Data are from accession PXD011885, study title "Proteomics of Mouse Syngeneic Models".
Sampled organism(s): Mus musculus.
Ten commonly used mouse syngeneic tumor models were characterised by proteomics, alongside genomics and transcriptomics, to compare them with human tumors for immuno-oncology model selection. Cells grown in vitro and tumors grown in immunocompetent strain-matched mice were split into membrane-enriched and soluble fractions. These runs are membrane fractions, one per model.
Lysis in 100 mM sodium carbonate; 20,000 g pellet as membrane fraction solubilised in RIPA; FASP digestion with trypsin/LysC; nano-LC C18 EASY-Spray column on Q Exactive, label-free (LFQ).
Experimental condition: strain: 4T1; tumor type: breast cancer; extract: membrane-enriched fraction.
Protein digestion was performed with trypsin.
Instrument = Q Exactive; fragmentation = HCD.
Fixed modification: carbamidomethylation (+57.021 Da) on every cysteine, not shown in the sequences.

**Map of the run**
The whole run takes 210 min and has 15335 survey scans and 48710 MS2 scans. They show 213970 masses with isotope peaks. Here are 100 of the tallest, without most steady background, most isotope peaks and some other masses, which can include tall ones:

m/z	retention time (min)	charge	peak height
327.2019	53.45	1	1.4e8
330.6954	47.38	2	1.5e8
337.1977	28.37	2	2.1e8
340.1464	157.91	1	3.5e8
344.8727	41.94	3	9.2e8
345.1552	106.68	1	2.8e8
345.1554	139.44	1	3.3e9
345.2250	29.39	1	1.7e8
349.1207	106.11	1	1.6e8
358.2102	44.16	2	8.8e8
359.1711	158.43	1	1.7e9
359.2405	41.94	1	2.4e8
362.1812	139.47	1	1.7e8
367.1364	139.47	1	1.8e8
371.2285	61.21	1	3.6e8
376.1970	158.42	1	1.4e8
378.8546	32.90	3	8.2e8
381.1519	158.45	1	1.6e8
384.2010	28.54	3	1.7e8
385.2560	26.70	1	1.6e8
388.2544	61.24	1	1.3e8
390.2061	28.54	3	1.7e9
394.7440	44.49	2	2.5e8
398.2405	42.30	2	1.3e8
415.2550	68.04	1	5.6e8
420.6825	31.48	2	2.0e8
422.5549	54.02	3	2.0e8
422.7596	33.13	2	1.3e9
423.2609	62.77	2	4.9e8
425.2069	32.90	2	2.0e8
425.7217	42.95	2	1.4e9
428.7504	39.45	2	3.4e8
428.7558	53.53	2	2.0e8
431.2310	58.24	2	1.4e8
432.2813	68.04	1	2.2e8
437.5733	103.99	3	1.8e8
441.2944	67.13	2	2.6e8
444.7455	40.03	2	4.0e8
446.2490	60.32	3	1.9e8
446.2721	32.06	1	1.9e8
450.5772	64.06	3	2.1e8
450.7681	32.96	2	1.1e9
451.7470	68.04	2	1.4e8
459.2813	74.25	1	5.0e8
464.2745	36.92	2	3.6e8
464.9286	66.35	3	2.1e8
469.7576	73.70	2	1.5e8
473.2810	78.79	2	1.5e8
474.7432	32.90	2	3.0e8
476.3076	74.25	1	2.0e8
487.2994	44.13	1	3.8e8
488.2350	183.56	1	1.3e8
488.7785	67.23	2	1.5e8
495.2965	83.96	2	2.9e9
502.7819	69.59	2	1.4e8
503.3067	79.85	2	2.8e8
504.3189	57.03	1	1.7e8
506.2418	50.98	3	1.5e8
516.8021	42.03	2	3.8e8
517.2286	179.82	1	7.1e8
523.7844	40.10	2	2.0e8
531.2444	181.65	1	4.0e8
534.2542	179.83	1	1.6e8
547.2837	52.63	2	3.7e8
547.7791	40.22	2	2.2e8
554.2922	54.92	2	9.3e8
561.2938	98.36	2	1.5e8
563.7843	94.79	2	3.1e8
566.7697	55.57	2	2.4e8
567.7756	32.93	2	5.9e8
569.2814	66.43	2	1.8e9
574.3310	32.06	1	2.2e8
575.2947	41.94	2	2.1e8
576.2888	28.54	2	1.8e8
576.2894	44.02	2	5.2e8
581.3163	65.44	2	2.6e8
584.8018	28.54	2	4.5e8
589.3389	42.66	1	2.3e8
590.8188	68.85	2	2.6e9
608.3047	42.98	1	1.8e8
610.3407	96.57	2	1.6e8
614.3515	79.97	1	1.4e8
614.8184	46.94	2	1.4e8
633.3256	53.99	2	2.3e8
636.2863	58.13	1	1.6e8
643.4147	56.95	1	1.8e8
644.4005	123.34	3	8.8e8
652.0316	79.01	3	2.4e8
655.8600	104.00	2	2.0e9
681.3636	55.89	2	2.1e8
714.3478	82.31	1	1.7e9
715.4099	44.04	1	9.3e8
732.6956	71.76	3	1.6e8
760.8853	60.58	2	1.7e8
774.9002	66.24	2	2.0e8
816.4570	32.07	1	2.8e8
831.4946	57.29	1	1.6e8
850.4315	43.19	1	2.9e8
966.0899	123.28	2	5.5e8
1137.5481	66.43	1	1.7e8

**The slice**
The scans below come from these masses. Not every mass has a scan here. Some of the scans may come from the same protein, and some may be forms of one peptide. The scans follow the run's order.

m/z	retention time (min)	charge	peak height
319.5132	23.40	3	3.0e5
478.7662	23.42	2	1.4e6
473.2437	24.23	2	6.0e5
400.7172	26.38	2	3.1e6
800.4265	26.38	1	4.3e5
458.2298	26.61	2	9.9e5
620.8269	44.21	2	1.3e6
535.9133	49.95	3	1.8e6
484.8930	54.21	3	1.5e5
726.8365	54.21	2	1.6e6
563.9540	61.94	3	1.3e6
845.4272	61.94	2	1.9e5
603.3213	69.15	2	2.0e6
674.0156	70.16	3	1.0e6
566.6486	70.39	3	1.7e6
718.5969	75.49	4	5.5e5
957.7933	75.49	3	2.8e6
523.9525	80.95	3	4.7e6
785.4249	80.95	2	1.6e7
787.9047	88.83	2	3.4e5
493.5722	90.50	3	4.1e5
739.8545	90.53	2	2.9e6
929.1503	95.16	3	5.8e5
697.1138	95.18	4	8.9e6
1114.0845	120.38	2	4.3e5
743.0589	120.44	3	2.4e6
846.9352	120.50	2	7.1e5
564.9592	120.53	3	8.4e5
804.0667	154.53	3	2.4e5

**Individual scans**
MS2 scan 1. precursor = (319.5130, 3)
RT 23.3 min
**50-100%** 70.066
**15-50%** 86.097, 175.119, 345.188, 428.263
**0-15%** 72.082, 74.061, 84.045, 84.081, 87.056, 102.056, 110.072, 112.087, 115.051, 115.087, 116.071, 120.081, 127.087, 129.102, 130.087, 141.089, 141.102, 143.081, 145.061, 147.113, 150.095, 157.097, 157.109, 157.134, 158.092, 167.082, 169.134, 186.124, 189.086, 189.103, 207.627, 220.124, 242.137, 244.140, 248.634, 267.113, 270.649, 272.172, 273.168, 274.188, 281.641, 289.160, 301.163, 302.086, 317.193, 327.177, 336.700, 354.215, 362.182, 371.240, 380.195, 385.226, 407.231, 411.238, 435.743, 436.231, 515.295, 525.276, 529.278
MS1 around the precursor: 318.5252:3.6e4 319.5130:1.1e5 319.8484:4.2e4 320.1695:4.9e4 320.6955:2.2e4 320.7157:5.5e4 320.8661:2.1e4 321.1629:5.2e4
ID: RSTPSGPVR
Est. probability: 90%
Source protein: RNA binding motif protein, X-linked-like-1 (Rbmxl1, Q91VM5)
Fragment ions:
70.066  immonium P
72.082  immonium V
74.061  immonium T
112.087  immonium R-NH3
145.061  internal-SG
157.109  y1-H2O
158.092  y1-NH3
175.119  y1
186.124  y3(2+)
189.086  internal-ST
244.140  b2
274.188  y2
317.193  a3
327.177  b3-H2O
345.188  b3
354.215  y3-NH3
371.240  y3
411.238  y4-NH3
428.263  y4
515.295  y5
529.278  b5

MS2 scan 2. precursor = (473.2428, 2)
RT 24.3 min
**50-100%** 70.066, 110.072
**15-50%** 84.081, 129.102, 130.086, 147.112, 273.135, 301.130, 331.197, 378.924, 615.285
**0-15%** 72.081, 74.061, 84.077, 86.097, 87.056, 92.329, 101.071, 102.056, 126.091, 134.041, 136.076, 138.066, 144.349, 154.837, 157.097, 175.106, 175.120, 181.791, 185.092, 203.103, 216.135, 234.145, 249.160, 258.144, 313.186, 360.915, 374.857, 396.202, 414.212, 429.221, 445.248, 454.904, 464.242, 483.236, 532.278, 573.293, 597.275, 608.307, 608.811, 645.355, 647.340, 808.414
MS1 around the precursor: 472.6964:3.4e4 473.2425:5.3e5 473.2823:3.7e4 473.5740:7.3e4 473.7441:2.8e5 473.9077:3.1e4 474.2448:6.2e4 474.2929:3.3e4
ID: HYISNPSK
Est. probability: 99%
Source protein: UDP-glucose:glycoprotein glucosyltransferase 1 (Uggt1, Q6P5E4)
Fragment ions:
70.066  immonium P
84.081  immonium K-NH3
86.097  immonium L/I
87.056  immonium N
110.072  immonium H
129.102  y1-H2O
130.086  y1-NH3
136.076  immonium Y
147.112  y1
157.097  internal-PS-CO
185.092  internal-PS
216.135  y2-H2O
234.145  y2
273.135  a2
301.130  b2
313.186  y3-H2O
331.197  y3
396.202  b3-H2O
414.212  b3
445.248  y4
464.242  parent-H2O(2+)
483.236  b4-H2O
532.278  y5
597.275  b5-H2O
615.285  b5
645.355  y6
808.414  y7

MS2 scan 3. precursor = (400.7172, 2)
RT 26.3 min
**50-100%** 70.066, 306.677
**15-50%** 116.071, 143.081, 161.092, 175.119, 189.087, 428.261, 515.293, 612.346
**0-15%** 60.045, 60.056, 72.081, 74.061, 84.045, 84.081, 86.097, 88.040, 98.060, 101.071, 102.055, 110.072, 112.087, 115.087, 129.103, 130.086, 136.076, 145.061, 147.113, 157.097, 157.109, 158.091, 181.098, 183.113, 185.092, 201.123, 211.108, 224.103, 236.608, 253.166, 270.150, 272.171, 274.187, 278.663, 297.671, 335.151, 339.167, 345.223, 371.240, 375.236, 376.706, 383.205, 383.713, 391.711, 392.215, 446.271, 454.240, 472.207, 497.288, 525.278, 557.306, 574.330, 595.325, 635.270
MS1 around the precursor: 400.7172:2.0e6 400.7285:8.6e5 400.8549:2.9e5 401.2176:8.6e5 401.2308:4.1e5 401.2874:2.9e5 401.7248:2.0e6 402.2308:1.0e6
Compared with scan 1, this peptide measures about 156.10 Da lighter. Shared peaks include that scan's y1, y2, y3, y4 and y5. Shifted by that mass: scan 1's b3 to 189.087 (b2 here).
ID: STPSGPVR
Est. probability: 99%
Source protein: RNA binding motif protein, X-linked-like-1 (Rbmxl1, Q91VM5)
Fragment ions:
60.045  a1
70.066  immonium P
72.081  immonium V
74.061  immonium T
112.087  immonium R-NH3
145.061  internal-SG
157.097  internal-PS-CO
157.109  y1-H2O
158.091  y1-NH3
161.092  a2
175.119  y1
185.092  internal-PS
189.087  b2
274.187  y2
297.671  y6-H2O(2+)
306.677  y6(2+)
339.167  internal-PSGP
371.240  y3
391.711  parent-H2O(2+)
428.261  y4
497.288  y5-H2O
515.293  y5
595.325  y6-NH3
612.346  y6

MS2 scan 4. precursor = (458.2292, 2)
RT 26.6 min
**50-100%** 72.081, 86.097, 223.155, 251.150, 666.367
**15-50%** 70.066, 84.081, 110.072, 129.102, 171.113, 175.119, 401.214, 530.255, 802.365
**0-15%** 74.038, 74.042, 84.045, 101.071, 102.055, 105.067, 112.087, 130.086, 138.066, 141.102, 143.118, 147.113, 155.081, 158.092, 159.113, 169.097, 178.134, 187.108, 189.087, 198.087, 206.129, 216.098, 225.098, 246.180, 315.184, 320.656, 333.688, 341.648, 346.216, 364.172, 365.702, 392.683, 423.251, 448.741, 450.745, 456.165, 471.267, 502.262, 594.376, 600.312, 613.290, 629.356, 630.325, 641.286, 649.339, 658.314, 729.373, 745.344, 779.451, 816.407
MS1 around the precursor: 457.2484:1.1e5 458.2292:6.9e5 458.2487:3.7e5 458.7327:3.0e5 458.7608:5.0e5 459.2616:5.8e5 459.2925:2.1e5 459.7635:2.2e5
ID: LGSQEPER
Est. probability: 99%
Source protein: Remodeling and spacing factor 1 (Rsf1, E9PWW9)
Fragment ions:
70.066  immonium P
84.045  immonium E-H2O
86.097  immonium L/I
101.071  immonium Q
102.055  immonium E
112.087  immonium R-NH3
143.118  a2
158.092  y1-NH3
171.113  b2
175.119  y1
320.656  y5-H2O(2+)
364.172  y6-H2O(2+)
392.683  y7-H2O(2+)
401.214  y3
530.255  y4
641.286  y5-NH3
658.314  y5
745.344  y6
802.365  y7

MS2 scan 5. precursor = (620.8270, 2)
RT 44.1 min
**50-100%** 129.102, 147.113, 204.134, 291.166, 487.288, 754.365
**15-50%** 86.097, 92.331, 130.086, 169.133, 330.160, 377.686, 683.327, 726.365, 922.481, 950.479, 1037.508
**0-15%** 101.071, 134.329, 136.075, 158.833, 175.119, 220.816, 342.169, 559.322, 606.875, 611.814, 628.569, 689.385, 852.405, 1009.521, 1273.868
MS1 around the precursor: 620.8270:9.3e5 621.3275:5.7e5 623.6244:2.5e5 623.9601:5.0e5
ID: [+42.0106]-MRPQQAPVSGK
Est. probability: 99%
Source protein: Golgin subfamily A member 7 (Golga7, Q91W53)
Fragment ions:
101.071  immonium Q
129.102  y1-H2O
130.086  y1-NH3
147.113  y1
204.134  y2
291.166  y3
330.160  b2
342.169  b5(2+)
377.686  b6(2+)
487.288  y5
683.327  b5
754.365  b6
950.479  b8
1009.521  a9
1037.508  b9

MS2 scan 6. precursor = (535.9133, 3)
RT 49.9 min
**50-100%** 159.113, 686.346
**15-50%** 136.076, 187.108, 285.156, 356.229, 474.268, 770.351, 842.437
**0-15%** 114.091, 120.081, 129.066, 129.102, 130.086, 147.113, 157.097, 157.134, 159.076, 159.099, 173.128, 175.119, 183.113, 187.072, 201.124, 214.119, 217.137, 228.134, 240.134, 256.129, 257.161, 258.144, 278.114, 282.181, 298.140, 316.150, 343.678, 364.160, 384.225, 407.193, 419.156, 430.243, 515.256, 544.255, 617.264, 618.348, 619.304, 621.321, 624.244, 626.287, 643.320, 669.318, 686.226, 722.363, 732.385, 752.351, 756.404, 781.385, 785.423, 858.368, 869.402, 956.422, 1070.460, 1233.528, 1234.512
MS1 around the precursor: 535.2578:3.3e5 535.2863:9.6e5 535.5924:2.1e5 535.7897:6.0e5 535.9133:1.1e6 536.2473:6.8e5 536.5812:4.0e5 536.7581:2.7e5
ID: SVSVYNGEPEHMEK
Est. probability: 99%
Source protein: Delta(14)-sterol reductase LBR (Lbr, Q3U9G9)
Fragment ions:
129.102  y1-H2O
130.086  y1-NH3
136.076  immonium Y
147.113  y1
159.113  a2
187.108  b2
256.129  b3-H2O
258.144  y2-H2O
364.160  internal-PEH
407.193  y3
544.255  y4
617.264  y10(2+)
624.244  internal-PEHME
770.351  y6
956.422  y8
1070.460  y9
1233.528  y10

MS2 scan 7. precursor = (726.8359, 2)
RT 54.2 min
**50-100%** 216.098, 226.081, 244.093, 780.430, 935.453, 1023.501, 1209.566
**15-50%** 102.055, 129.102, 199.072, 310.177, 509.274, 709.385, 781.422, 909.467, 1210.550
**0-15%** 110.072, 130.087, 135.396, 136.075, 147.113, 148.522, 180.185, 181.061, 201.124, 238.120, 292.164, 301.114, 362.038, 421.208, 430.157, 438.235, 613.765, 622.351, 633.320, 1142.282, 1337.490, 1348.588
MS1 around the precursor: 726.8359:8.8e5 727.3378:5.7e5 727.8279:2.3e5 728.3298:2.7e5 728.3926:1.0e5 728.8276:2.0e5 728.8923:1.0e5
ID: NEGENEASLAQYK
Est. probability: 99%
Source protein: Small ribosomal subunit protein mS35 (Mrps35, Q8BJZ4)
Fragment ions:
102.055  immonium E
129.102  y1-H2O
130.087  y1-NH3
136.075  immonium Y
147.113  y1
201.124  internal-SL
216.098  a2
226.081  b2-H2O
244.093  b2
292.164  y2-H2O
301.114  b3
310.177  y2
421.208  y3-NH3
430.157  b4
438.235  y3
509.274  y4
622.351  y5
709.385  y6
780.430  y7
909.467  y8
1023.501  y9
1209.566  y11

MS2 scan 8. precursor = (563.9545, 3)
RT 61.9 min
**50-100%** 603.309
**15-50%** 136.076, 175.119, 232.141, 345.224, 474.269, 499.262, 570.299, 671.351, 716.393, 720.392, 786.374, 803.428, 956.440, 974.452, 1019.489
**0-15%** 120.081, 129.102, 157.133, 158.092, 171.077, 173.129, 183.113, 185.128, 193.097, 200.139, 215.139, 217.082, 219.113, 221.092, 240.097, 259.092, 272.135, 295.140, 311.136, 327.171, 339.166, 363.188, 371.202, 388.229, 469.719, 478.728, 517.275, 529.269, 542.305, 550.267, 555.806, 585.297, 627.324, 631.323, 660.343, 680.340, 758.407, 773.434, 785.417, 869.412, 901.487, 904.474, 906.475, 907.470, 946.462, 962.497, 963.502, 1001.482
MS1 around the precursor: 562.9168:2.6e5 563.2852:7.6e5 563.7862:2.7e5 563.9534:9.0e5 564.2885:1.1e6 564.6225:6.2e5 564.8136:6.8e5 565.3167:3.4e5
ID: RDVQATDTSIEELGR
Est. probability: 99%
Source protein: Stomatin-like protein 2, mitochondrial (Stoml2, Q99JB2)
Fragment ions:
158.092  y1-NH3
175.119  y1
217.082  internal-TD
232.141  y2
259.092  internal-EE
272.135  b2
327.171  b6-H2O(2+)
345.224  y3
371.202  b3
474.269  y4
478.728  b9-H2O(2+)
499.262  b4
542.305  a5
570.299  b5
585.297  y5-H2O
603.309  y5
671.351  b6
716.393  y6
785.417  y7-H2O
786.374  b7
803.428  y7
869.412  b8-H2O
904.474  y8
946.462  a9
956.440  b9-H2O
974.452  b9
1001.482  y9-H2O

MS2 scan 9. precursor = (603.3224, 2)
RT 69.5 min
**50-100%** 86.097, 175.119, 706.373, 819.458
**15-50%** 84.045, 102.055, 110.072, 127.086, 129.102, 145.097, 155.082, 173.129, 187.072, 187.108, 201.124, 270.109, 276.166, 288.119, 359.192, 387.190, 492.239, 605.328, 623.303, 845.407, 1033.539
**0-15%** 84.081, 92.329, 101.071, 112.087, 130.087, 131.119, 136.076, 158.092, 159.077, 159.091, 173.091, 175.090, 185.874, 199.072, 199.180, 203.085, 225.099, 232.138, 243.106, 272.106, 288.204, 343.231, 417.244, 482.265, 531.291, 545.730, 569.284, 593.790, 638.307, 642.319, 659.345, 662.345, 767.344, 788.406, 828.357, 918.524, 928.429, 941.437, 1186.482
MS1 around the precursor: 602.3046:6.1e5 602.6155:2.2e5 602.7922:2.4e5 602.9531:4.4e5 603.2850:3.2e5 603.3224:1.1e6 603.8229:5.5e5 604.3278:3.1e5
ID: ATDVLTITTDR
Est. probability: 99%
Source protein: Small ribosomal subunit protein mS35 (Mrps35, Q8BJZ4)
Fragment ions:
86.097  immonium L/I
112.087  immonium R-NH3
145.097  a2
155.082  b2-H2O
158.092  y1-NH3
173.091  b2
175.119  y1
270.109  b3-H2O
288.119  b3
359.192  a4
387.190  b4
482.265  b5-H2O
492.239  y4
605.328  y5
706.373  y6
819.458  y7
918.524  y8
1033.539  y9

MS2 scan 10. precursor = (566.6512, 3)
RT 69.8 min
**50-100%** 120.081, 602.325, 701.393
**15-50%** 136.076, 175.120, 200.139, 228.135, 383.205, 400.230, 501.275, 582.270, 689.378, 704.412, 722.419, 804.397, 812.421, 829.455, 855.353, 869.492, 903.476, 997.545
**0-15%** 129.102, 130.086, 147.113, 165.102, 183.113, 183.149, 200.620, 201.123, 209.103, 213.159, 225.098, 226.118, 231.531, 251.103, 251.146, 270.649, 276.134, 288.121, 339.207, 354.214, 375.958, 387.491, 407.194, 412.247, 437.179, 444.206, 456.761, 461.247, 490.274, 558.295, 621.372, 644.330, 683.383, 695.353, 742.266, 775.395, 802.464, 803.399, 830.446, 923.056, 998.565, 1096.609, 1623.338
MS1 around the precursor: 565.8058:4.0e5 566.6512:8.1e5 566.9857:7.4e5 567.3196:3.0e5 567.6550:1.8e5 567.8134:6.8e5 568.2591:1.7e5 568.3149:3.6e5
ID: KGPAPLGTFQVTTPQR
Est. probability: 99%
Source protein: Delta(14)-sterol reductase LBR (Lbr, Q3U9G9)
Fragment ions:
120.081  immonium F
175.120  y1
183.113  internal-VT-H2O
200.139  internal-QV-CO
200.620  y3(2+)
201.123  internal-VT
226.118  internal-PQ
228.135  internal-QV
251.146  y4(2+)
276.134  internal-FQ
354.214  b4
383.205  y3-NH3
400.230  y3
490.274  b10-H2O(2+)
501.275  y4
602.325  y5
621.372  b7
683.383  y6-H2O
689.378  b14-H2O(2+)
701.393  y6
704.412  b8-H2O
722.419  b8
812.421  y7-NH3
829.455  y7
869.492  b9
997.545  b10
1096.609  b11

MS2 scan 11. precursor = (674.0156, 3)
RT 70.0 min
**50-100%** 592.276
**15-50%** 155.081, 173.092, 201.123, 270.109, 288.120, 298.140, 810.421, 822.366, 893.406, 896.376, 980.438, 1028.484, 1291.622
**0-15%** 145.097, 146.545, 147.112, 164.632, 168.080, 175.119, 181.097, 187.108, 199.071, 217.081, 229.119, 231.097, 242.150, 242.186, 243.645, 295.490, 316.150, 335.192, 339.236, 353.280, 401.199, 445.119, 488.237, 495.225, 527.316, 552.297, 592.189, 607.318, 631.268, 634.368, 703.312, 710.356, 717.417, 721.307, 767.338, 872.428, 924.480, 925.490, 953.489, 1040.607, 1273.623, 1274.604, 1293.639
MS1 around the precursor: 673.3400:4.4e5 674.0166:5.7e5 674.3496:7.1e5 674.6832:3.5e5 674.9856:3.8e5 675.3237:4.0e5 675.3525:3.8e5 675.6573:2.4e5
ID: ATDLSLKPTLSATEPCSTK
Est. probability: 99%
Source protein: Remodeling and spacing factor 1 (Rsf1, E9PWW9)
Fragment ions:
145.097  a2
147.112  y1
155.081  b2-H2O
173.092  b2
199.071  internal-TD-H2O
201.123  internal-LS
217.081  internal-TD
229.119  internal-DL
231.097  internal-TE
242.186  internal-LK
270.109  b3-H2O
288.120  b3
298.140  internal-DLS-H2O
316.150  internal-DLS
335.192  y3
401.199  b4
488.237  b5
495.225  y4
592.276  y5
703.312  y6-H2O
710.356  y13(2+)
721.307  y6
810.421  y15(2+)
822.366  y7
893.406  y8
924.480  y17(2+)
980.438  y9
1040.607  b10
1273.623  y12-H2O
1274.604  y12-NH3
1291.622  y12

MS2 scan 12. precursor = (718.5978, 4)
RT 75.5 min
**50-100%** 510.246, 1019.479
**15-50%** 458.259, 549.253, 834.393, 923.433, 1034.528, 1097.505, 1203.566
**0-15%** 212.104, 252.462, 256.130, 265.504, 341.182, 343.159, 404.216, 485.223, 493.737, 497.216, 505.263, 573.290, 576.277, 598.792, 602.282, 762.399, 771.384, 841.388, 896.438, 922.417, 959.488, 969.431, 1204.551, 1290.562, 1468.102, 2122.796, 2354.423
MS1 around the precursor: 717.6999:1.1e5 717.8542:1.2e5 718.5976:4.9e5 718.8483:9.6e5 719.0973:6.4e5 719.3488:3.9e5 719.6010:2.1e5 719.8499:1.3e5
ID: LWTHTSDQQVSAISNPSPCASVTAEGK
Est. probability: 90%
Source protein: Nucleoporin NDC1 (Ndc1, Q8VCB1)
Fragment ions:
212.104  internal-NP
404.216  y4
485.223  b8(2+)
505.263  y5
510.246  y10(2+)
549.253  b9(2+)
598.792  b10(2+)
602.282  y12(2+)
762.399  y8
841.388  b7
922.417  y9
969.431  b8
1019.479  y10
1097.505  b9
1203.566  y12

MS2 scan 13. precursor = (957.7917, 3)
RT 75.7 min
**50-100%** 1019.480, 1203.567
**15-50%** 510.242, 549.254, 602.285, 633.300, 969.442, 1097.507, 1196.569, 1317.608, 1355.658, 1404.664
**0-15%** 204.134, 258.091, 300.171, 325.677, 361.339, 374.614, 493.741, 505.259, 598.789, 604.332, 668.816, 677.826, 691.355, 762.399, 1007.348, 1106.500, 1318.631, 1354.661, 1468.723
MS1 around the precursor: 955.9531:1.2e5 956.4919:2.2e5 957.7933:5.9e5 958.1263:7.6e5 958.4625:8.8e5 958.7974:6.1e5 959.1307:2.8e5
The same neutral mass as scan 12, at another charge and at about the same time. Recurring here: that scan's b9(2+), b10(2+), y5, y8, y10, y10(2+), y12 and y12(2+).
ID: LWTHTSDQQVSAISNPSPCASVTAEGK
Est. probability: 99%
Source protein: Nucleoporin NDC1 (Ndc1, Q8VCB1)
Fragment ions:
204.134  y2
258.091  internal-PC
300.171  b2
505.259  y5
510.242  y10(2+)
549.254  b9(2+)
598.789  b10(2+)
602.285  y12(2+)
604.332  y6
633.300  b11-H2O(2+)
668.816  b12-H2O(2+)
677.826  b12(2+)
691.355  y7
762.399  y8
969.442  b8
1019.480  y10
1097.507  b9
1106.500  y11
1196.569  b10
1203.567  y12
1317.608  y13
1404.664  y14

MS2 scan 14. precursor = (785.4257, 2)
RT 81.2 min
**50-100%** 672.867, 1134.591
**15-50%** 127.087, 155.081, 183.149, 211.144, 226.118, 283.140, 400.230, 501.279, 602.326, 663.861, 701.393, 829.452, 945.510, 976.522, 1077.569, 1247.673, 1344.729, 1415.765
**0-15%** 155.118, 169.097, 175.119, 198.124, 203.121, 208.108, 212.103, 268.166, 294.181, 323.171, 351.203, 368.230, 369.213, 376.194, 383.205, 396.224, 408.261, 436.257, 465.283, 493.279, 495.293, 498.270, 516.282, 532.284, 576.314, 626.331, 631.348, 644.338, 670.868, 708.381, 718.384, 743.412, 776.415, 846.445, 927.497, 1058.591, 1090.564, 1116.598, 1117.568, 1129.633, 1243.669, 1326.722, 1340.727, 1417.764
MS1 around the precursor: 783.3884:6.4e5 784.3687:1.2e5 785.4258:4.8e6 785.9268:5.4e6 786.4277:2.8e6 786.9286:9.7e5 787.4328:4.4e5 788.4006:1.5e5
Against scan 10, the neutral mass is about 128.09 Da lighter. Recurring here: that scan's y1, y3, y4, y5, y6 and y7. Moved by the same mass: scan 10's b4 to 226.118 (b3 here), b7 to 493.279 (b6 here).
ID: GPAPLGTFQVTTPQR
Est. probability: 99%
Source protein: Delta(14)-sterol reductase LBR (Lbr, Q3U9G9)
Fragment ions:
127.087  a2
155.081  b2
169.097  internal-PA
175.119  y1
183.149  internal-PL-CO
198.124  a3
208.108  b3-H2O
211.144  internal-PL
226.118  b3
268.166  internal-PLG
323.171  b4
369.213  internal-PLGT
383.205  y3-NH3
400.230  y3
408.261  a5
436.257  b5
465.283  a6
493.279  b6
501.279  y4
516.282  internal-PLGTF
576.314  b7-H2O
602.326  y5
644.338  internal-PLGTFQ
663.861  y12-H2O(2+)
672.867  y12(2+)
701.393  y6
708.381  y13(2+)
776.415  parent-H2O(2+)
829.452  y7
976.522  y8
1077.569  y9
1117.568  y10-NH3
1134.591  y10
1247.673  y11
1326.722  y12-H2O
1344.729  y12
1415.765  y13

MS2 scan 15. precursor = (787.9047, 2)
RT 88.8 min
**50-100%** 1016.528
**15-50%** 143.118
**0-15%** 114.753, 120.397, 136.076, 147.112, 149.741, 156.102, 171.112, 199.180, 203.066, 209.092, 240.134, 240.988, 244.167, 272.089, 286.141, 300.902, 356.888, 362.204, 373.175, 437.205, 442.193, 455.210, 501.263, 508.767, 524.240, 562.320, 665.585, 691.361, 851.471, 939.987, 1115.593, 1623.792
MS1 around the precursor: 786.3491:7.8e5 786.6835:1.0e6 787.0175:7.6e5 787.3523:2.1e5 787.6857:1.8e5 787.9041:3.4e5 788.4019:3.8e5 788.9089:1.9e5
ID: GIDSSVPDIESLSQK
Est. probability: 99%
Source protein: Remodeling and spacing factor 1 (Rsf1, E9PWW9)
Fragment ions:
143.118  a2
147.112  y1
171.112  b2
203.066  internal-DS
286.141  b3
362.204  y3
373.175  b4
442.193  b5-H2O
508.767  y9(2+)
562.320  y5
691.361  y6
1016.528  y9
1115.593  y10

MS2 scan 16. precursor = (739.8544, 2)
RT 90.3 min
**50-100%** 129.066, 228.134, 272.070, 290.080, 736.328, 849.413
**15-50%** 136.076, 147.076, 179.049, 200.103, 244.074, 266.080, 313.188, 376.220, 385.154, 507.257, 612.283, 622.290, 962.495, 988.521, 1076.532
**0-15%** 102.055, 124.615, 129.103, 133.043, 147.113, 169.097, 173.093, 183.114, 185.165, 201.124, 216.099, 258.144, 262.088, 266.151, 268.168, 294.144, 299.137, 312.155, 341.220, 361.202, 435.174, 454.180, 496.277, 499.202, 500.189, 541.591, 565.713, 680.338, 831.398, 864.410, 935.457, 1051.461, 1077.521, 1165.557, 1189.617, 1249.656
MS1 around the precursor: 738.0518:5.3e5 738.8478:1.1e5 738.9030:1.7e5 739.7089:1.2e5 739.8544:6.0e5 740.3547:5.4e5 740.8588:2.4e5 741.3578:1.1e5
ID: ECLNLLNDMTQK
Est. probability: 99%
Source protein: Nucleoporin NDC1 (Ndc1, Q8VCB1)
Fragment ions:
102.055  a1
129.103  y1-H2O
133.043  immonium C(cam)
147.113  y1
228.134  internal-LN
258.144  y2-NH3
262.088  a2
272.070  b2-H2O
290.080  b2
341.220  internal-LNL
376.220  y3
385.154  b3-H2O
499.202  b4-H2O
507.257  y4
612.283  b5-H2O
622.290  y5
736.328  y6
831.398  y7-H2O
849.413  y7
962.495  y8
1076.532  y9
1189.617  y10

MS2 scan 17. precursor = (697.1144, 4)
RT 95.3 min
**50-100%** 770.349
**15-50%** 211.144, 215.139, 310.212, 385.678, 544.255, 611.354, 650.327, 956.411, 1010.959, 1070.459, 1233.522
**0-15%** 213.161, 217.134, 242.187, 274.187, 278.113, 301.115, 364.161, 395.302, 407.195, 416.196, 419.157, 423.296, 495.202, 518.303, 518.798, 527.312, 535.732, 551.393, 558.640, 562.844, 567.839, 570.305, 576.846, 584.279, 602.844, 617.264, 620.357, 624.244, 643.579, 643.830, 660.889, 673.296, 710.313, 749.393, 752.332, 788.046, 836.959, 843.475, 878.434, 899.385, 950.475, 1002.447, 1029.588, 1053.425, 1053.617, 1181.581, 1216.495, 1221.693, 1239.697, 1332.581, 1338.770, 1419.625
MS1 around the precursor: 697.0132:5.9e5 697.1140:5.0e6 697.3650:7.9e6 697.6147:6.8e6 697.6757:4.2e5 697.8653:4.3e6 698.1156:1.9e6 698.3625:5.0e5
Relative to scan 6, this peptide measures about 1179.71 Da heavier. The peaks in common include scan 6's y3, y4, y6, y8, y9, y10 and y10(2+).
ID: LTPLVLKPFGNSVSVYNGEPEHMEK
Est. probability: 98%
Source protein: Delta(14)-sterol reductase LBR (Lbr, Q3U9G9)
Fragment ions:
211.144  internal-PL
213.161  internal-LV
215.139  b2
242.187  internal-LK
278.113  internal-YN
301.115  internal-NGE
310.212  internal-PLV
364.161  internal-PEH
385.678  y6(2+)
407.195  y3
416.196  internal-PFGN
423.296  internal-PLVL
495.202  internal-PEHM
535.732  y9(2+)
544.255  y4
551.393  internal-PLVLK
617.264  y10(2+)
624.244  internal-PEHME
643.579  y23(4+)
643.830  y23(4+) isotope
673.296  y5
710.313  y12(2+)
752.332  y6-H2O
770.349  y6
899.385  y7
956.411  y8
1002.447  y18-NH3(2+)
1010.959  y18(2+)
1053.425  y9-NH3
1070.459  y9
1216.495  y10-NH3
1233.522  y10
1332.581  y11
1419.625  y12

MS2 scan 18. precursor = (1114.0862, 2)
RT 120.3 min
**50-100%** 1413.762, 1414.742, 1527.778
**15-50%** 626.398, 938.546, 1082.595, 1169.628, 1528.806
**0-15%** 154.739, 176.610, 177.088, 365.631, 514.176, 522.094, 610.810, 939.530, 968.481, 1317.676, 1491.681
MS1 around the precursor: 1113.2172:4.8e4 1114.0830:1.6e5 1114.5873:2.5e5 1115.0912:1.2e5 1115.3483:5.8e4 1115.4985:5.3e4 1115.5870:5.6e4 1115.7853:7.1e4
ID: MAGILDVNPFSGSPQSPQLIR
Est. probability: 90%
Source protein: Nucleoporin NDC1 (Ndc1, Q8VCB1)
Fragment ions:
626.398  y5
938.546  y8
1082.595  y10
1169.628  y11
1413.762  y13
1527.778  y14

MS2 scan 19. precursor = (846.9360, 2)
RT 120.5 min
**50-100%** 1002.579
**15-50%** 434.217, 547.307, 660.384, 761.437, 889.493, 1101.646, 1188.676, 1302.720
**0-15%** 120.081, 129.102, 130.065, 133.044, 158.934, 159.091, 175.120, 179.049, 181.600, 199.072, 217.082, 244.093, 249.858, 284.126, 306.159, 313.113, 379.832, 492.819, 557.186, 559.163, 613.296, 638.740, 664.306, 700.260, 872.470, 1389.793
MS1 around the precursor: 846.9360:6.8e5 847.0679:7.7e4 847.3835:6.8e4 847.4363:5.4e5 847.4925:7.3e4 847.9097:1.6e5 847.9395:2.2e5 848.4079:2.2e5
ID: SSSENSVLQTLLQMR
Est. probability: 99%
Source protein: Small ribosomal subunit protein mS35 (Mrps35, Q8BJZ4)
Fragment ions:
175.120  y1
199.072  internal-SE-H2O
217.082  internal-SE
244.093  b3-H2O
306.159  y2
434.217  y3
547.307  y4
660.384  y5
761.437  y6
872.470  y7-NH3
889.493  y7
1002.579  y8
1101.646  y9
1188.676  y10
1302.720  y11

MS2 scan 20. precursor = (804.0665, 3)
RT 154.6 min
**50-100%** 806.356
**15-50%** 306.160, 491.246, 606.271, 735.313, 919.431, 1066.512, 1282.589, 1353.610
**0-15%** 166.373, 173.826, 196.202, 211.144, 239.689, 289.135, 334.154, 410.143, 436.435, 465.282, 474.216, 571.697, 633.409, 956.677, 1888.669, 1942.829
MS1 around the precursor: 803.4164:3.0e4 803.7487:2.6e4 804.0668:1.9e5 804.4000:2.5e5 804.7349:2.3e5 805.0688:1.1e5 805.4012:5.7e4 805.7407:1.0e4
ID: WFSAPLLLEASEFLAEDSQEK
Est. probability: 90%
Source protein: UDP-glucose:glycoprotein glucosyltransferase 1 (Uggt1, Q6P5E4)
Fragment ions:
211.144  internal-PL
306.160  a2
334.154  b2
474.216  b4-H2O
491.246  y4
606.271  y5
735.313  y6
806.356  y7
919.431  y8
1066.512  y9
1282.589  y11
1353.610  y12

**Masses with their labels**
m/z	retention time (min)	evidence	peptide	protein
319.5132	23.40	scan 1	RSTPSGPVR	Rbmxl1
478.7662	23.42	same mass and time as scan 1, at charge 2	RSTPSGPVR	Rbmxl1
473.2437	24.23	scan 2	HYISNPSK	Uggt1
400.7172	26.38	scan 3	STPSGPVR	Rbmxl1
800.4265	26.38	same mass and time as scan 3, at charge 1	STPSGPVR	Rbmxl1
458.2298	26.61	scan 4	LGSQEPER	Rsf1
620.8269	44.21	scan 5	[+42.0106]-MRPQQAPVSGK	Golga7
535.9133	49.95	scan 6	SVSVYNGEPEHMEK	Lbr
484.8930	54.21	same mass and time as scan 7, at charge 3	NEGENEASLAQYK	Mrps35
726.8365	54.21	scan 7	NEGENEASLAQYK	Mrps35
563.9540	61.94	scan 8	RDVQATDTSIEELGR	Stoml2
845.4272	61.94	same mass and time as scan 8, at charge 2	RDVQATDTSIEELGR	Stoml2
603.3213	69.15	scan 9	ATDVLTITTDR	Mrps35
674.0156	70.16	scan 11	ATDLSLKPTLSATEPCSTK	Rsf1
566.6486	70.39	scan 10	KGPAPLGTFQVTTPQR	Lbr
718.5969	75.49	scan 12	LWTHTSDQQVSAISNPSPCASVTAEGK	Ndc1
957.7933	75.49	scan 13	LWTHTSDQQVSAISNPSPCASVTAEGK	Ndc1
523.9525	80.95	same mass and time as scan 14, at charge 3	GPAPLGTFQVTTPQR	Lbr
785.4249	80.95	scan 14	GPAPLGTFQVTTPQR	Lbr
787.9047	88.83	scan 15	GIDSSVPDIESLSQK	Rsf1
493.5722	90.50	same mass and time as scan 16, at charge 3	ECLNLLNDMTQK	Ndc1
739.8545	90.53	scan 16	ECLNLLNDMTQK	Ndc1
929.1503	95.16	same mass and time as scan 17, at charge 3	LTPLVLKPFGNSVSVYNGEPEHMEK	Lbr
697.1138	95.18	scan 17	LTPLVLKPFGNSVSVYNGEPEHMEK	Lbr
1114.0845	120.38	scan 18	MAGILDVNPFSGSPQSPQLIR	Ndc1
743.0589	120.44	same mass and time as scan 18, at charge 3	MAGILDVNPFSGSPQSPQLIR	Ndc1
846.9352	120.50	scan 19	SSSENSVLQTLLQMR	Mrps35
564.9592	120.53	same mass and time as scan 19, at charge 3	SSSENSVLQTLLQMR	Mrps35
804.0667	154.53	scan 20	WFSAPLLLEASEFLAEDSQEK	Uggt1

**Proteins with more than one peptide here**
- Scans 1 and 3: 2 peptides of RNA binding motif protein, X-linked-like-1 (Rbmxl1, Q91VM5). These scans cover residues 161-169 of its 388 residues.
- Scans 2 and 20: 2 peptides of UDP-glucose:glycoprotein glucosyltransferase 1 (Uggt1, Q6P5E4). These scans cover residues 55-75 and 229-236 of its 1551 residues.
- Scans 4, 11 and 15: 3 peptides of Remodeling and spacing factor 1 (Rsf1, E9PWW9). These scans cover residues 348-355, 516-530 and 551-569 of its 1441 residues.
- Scans 6, 10, 14 and 17: 4 peptides of Delta(14)-sterol reductase LBR (Lbr, Q3U9G9). These scans cover residues 127-151 and 200-215 of its 626 residues.
- Scans 7, 9 and 19: 3 peptides of Small ribosomal subunit protein mS35 (Mrps35, Q8BJZ4). These scans cover residues 198-208, 253-267 and 298-310 of its 320 residues.
- Scans 12, 13, 16 and 18: 3 peptides of Nucleoporin NDC1 (Ndc1, Q8VCB1). These scans cover residues 369-380, 458-478 and 483-509 of its 673 residues.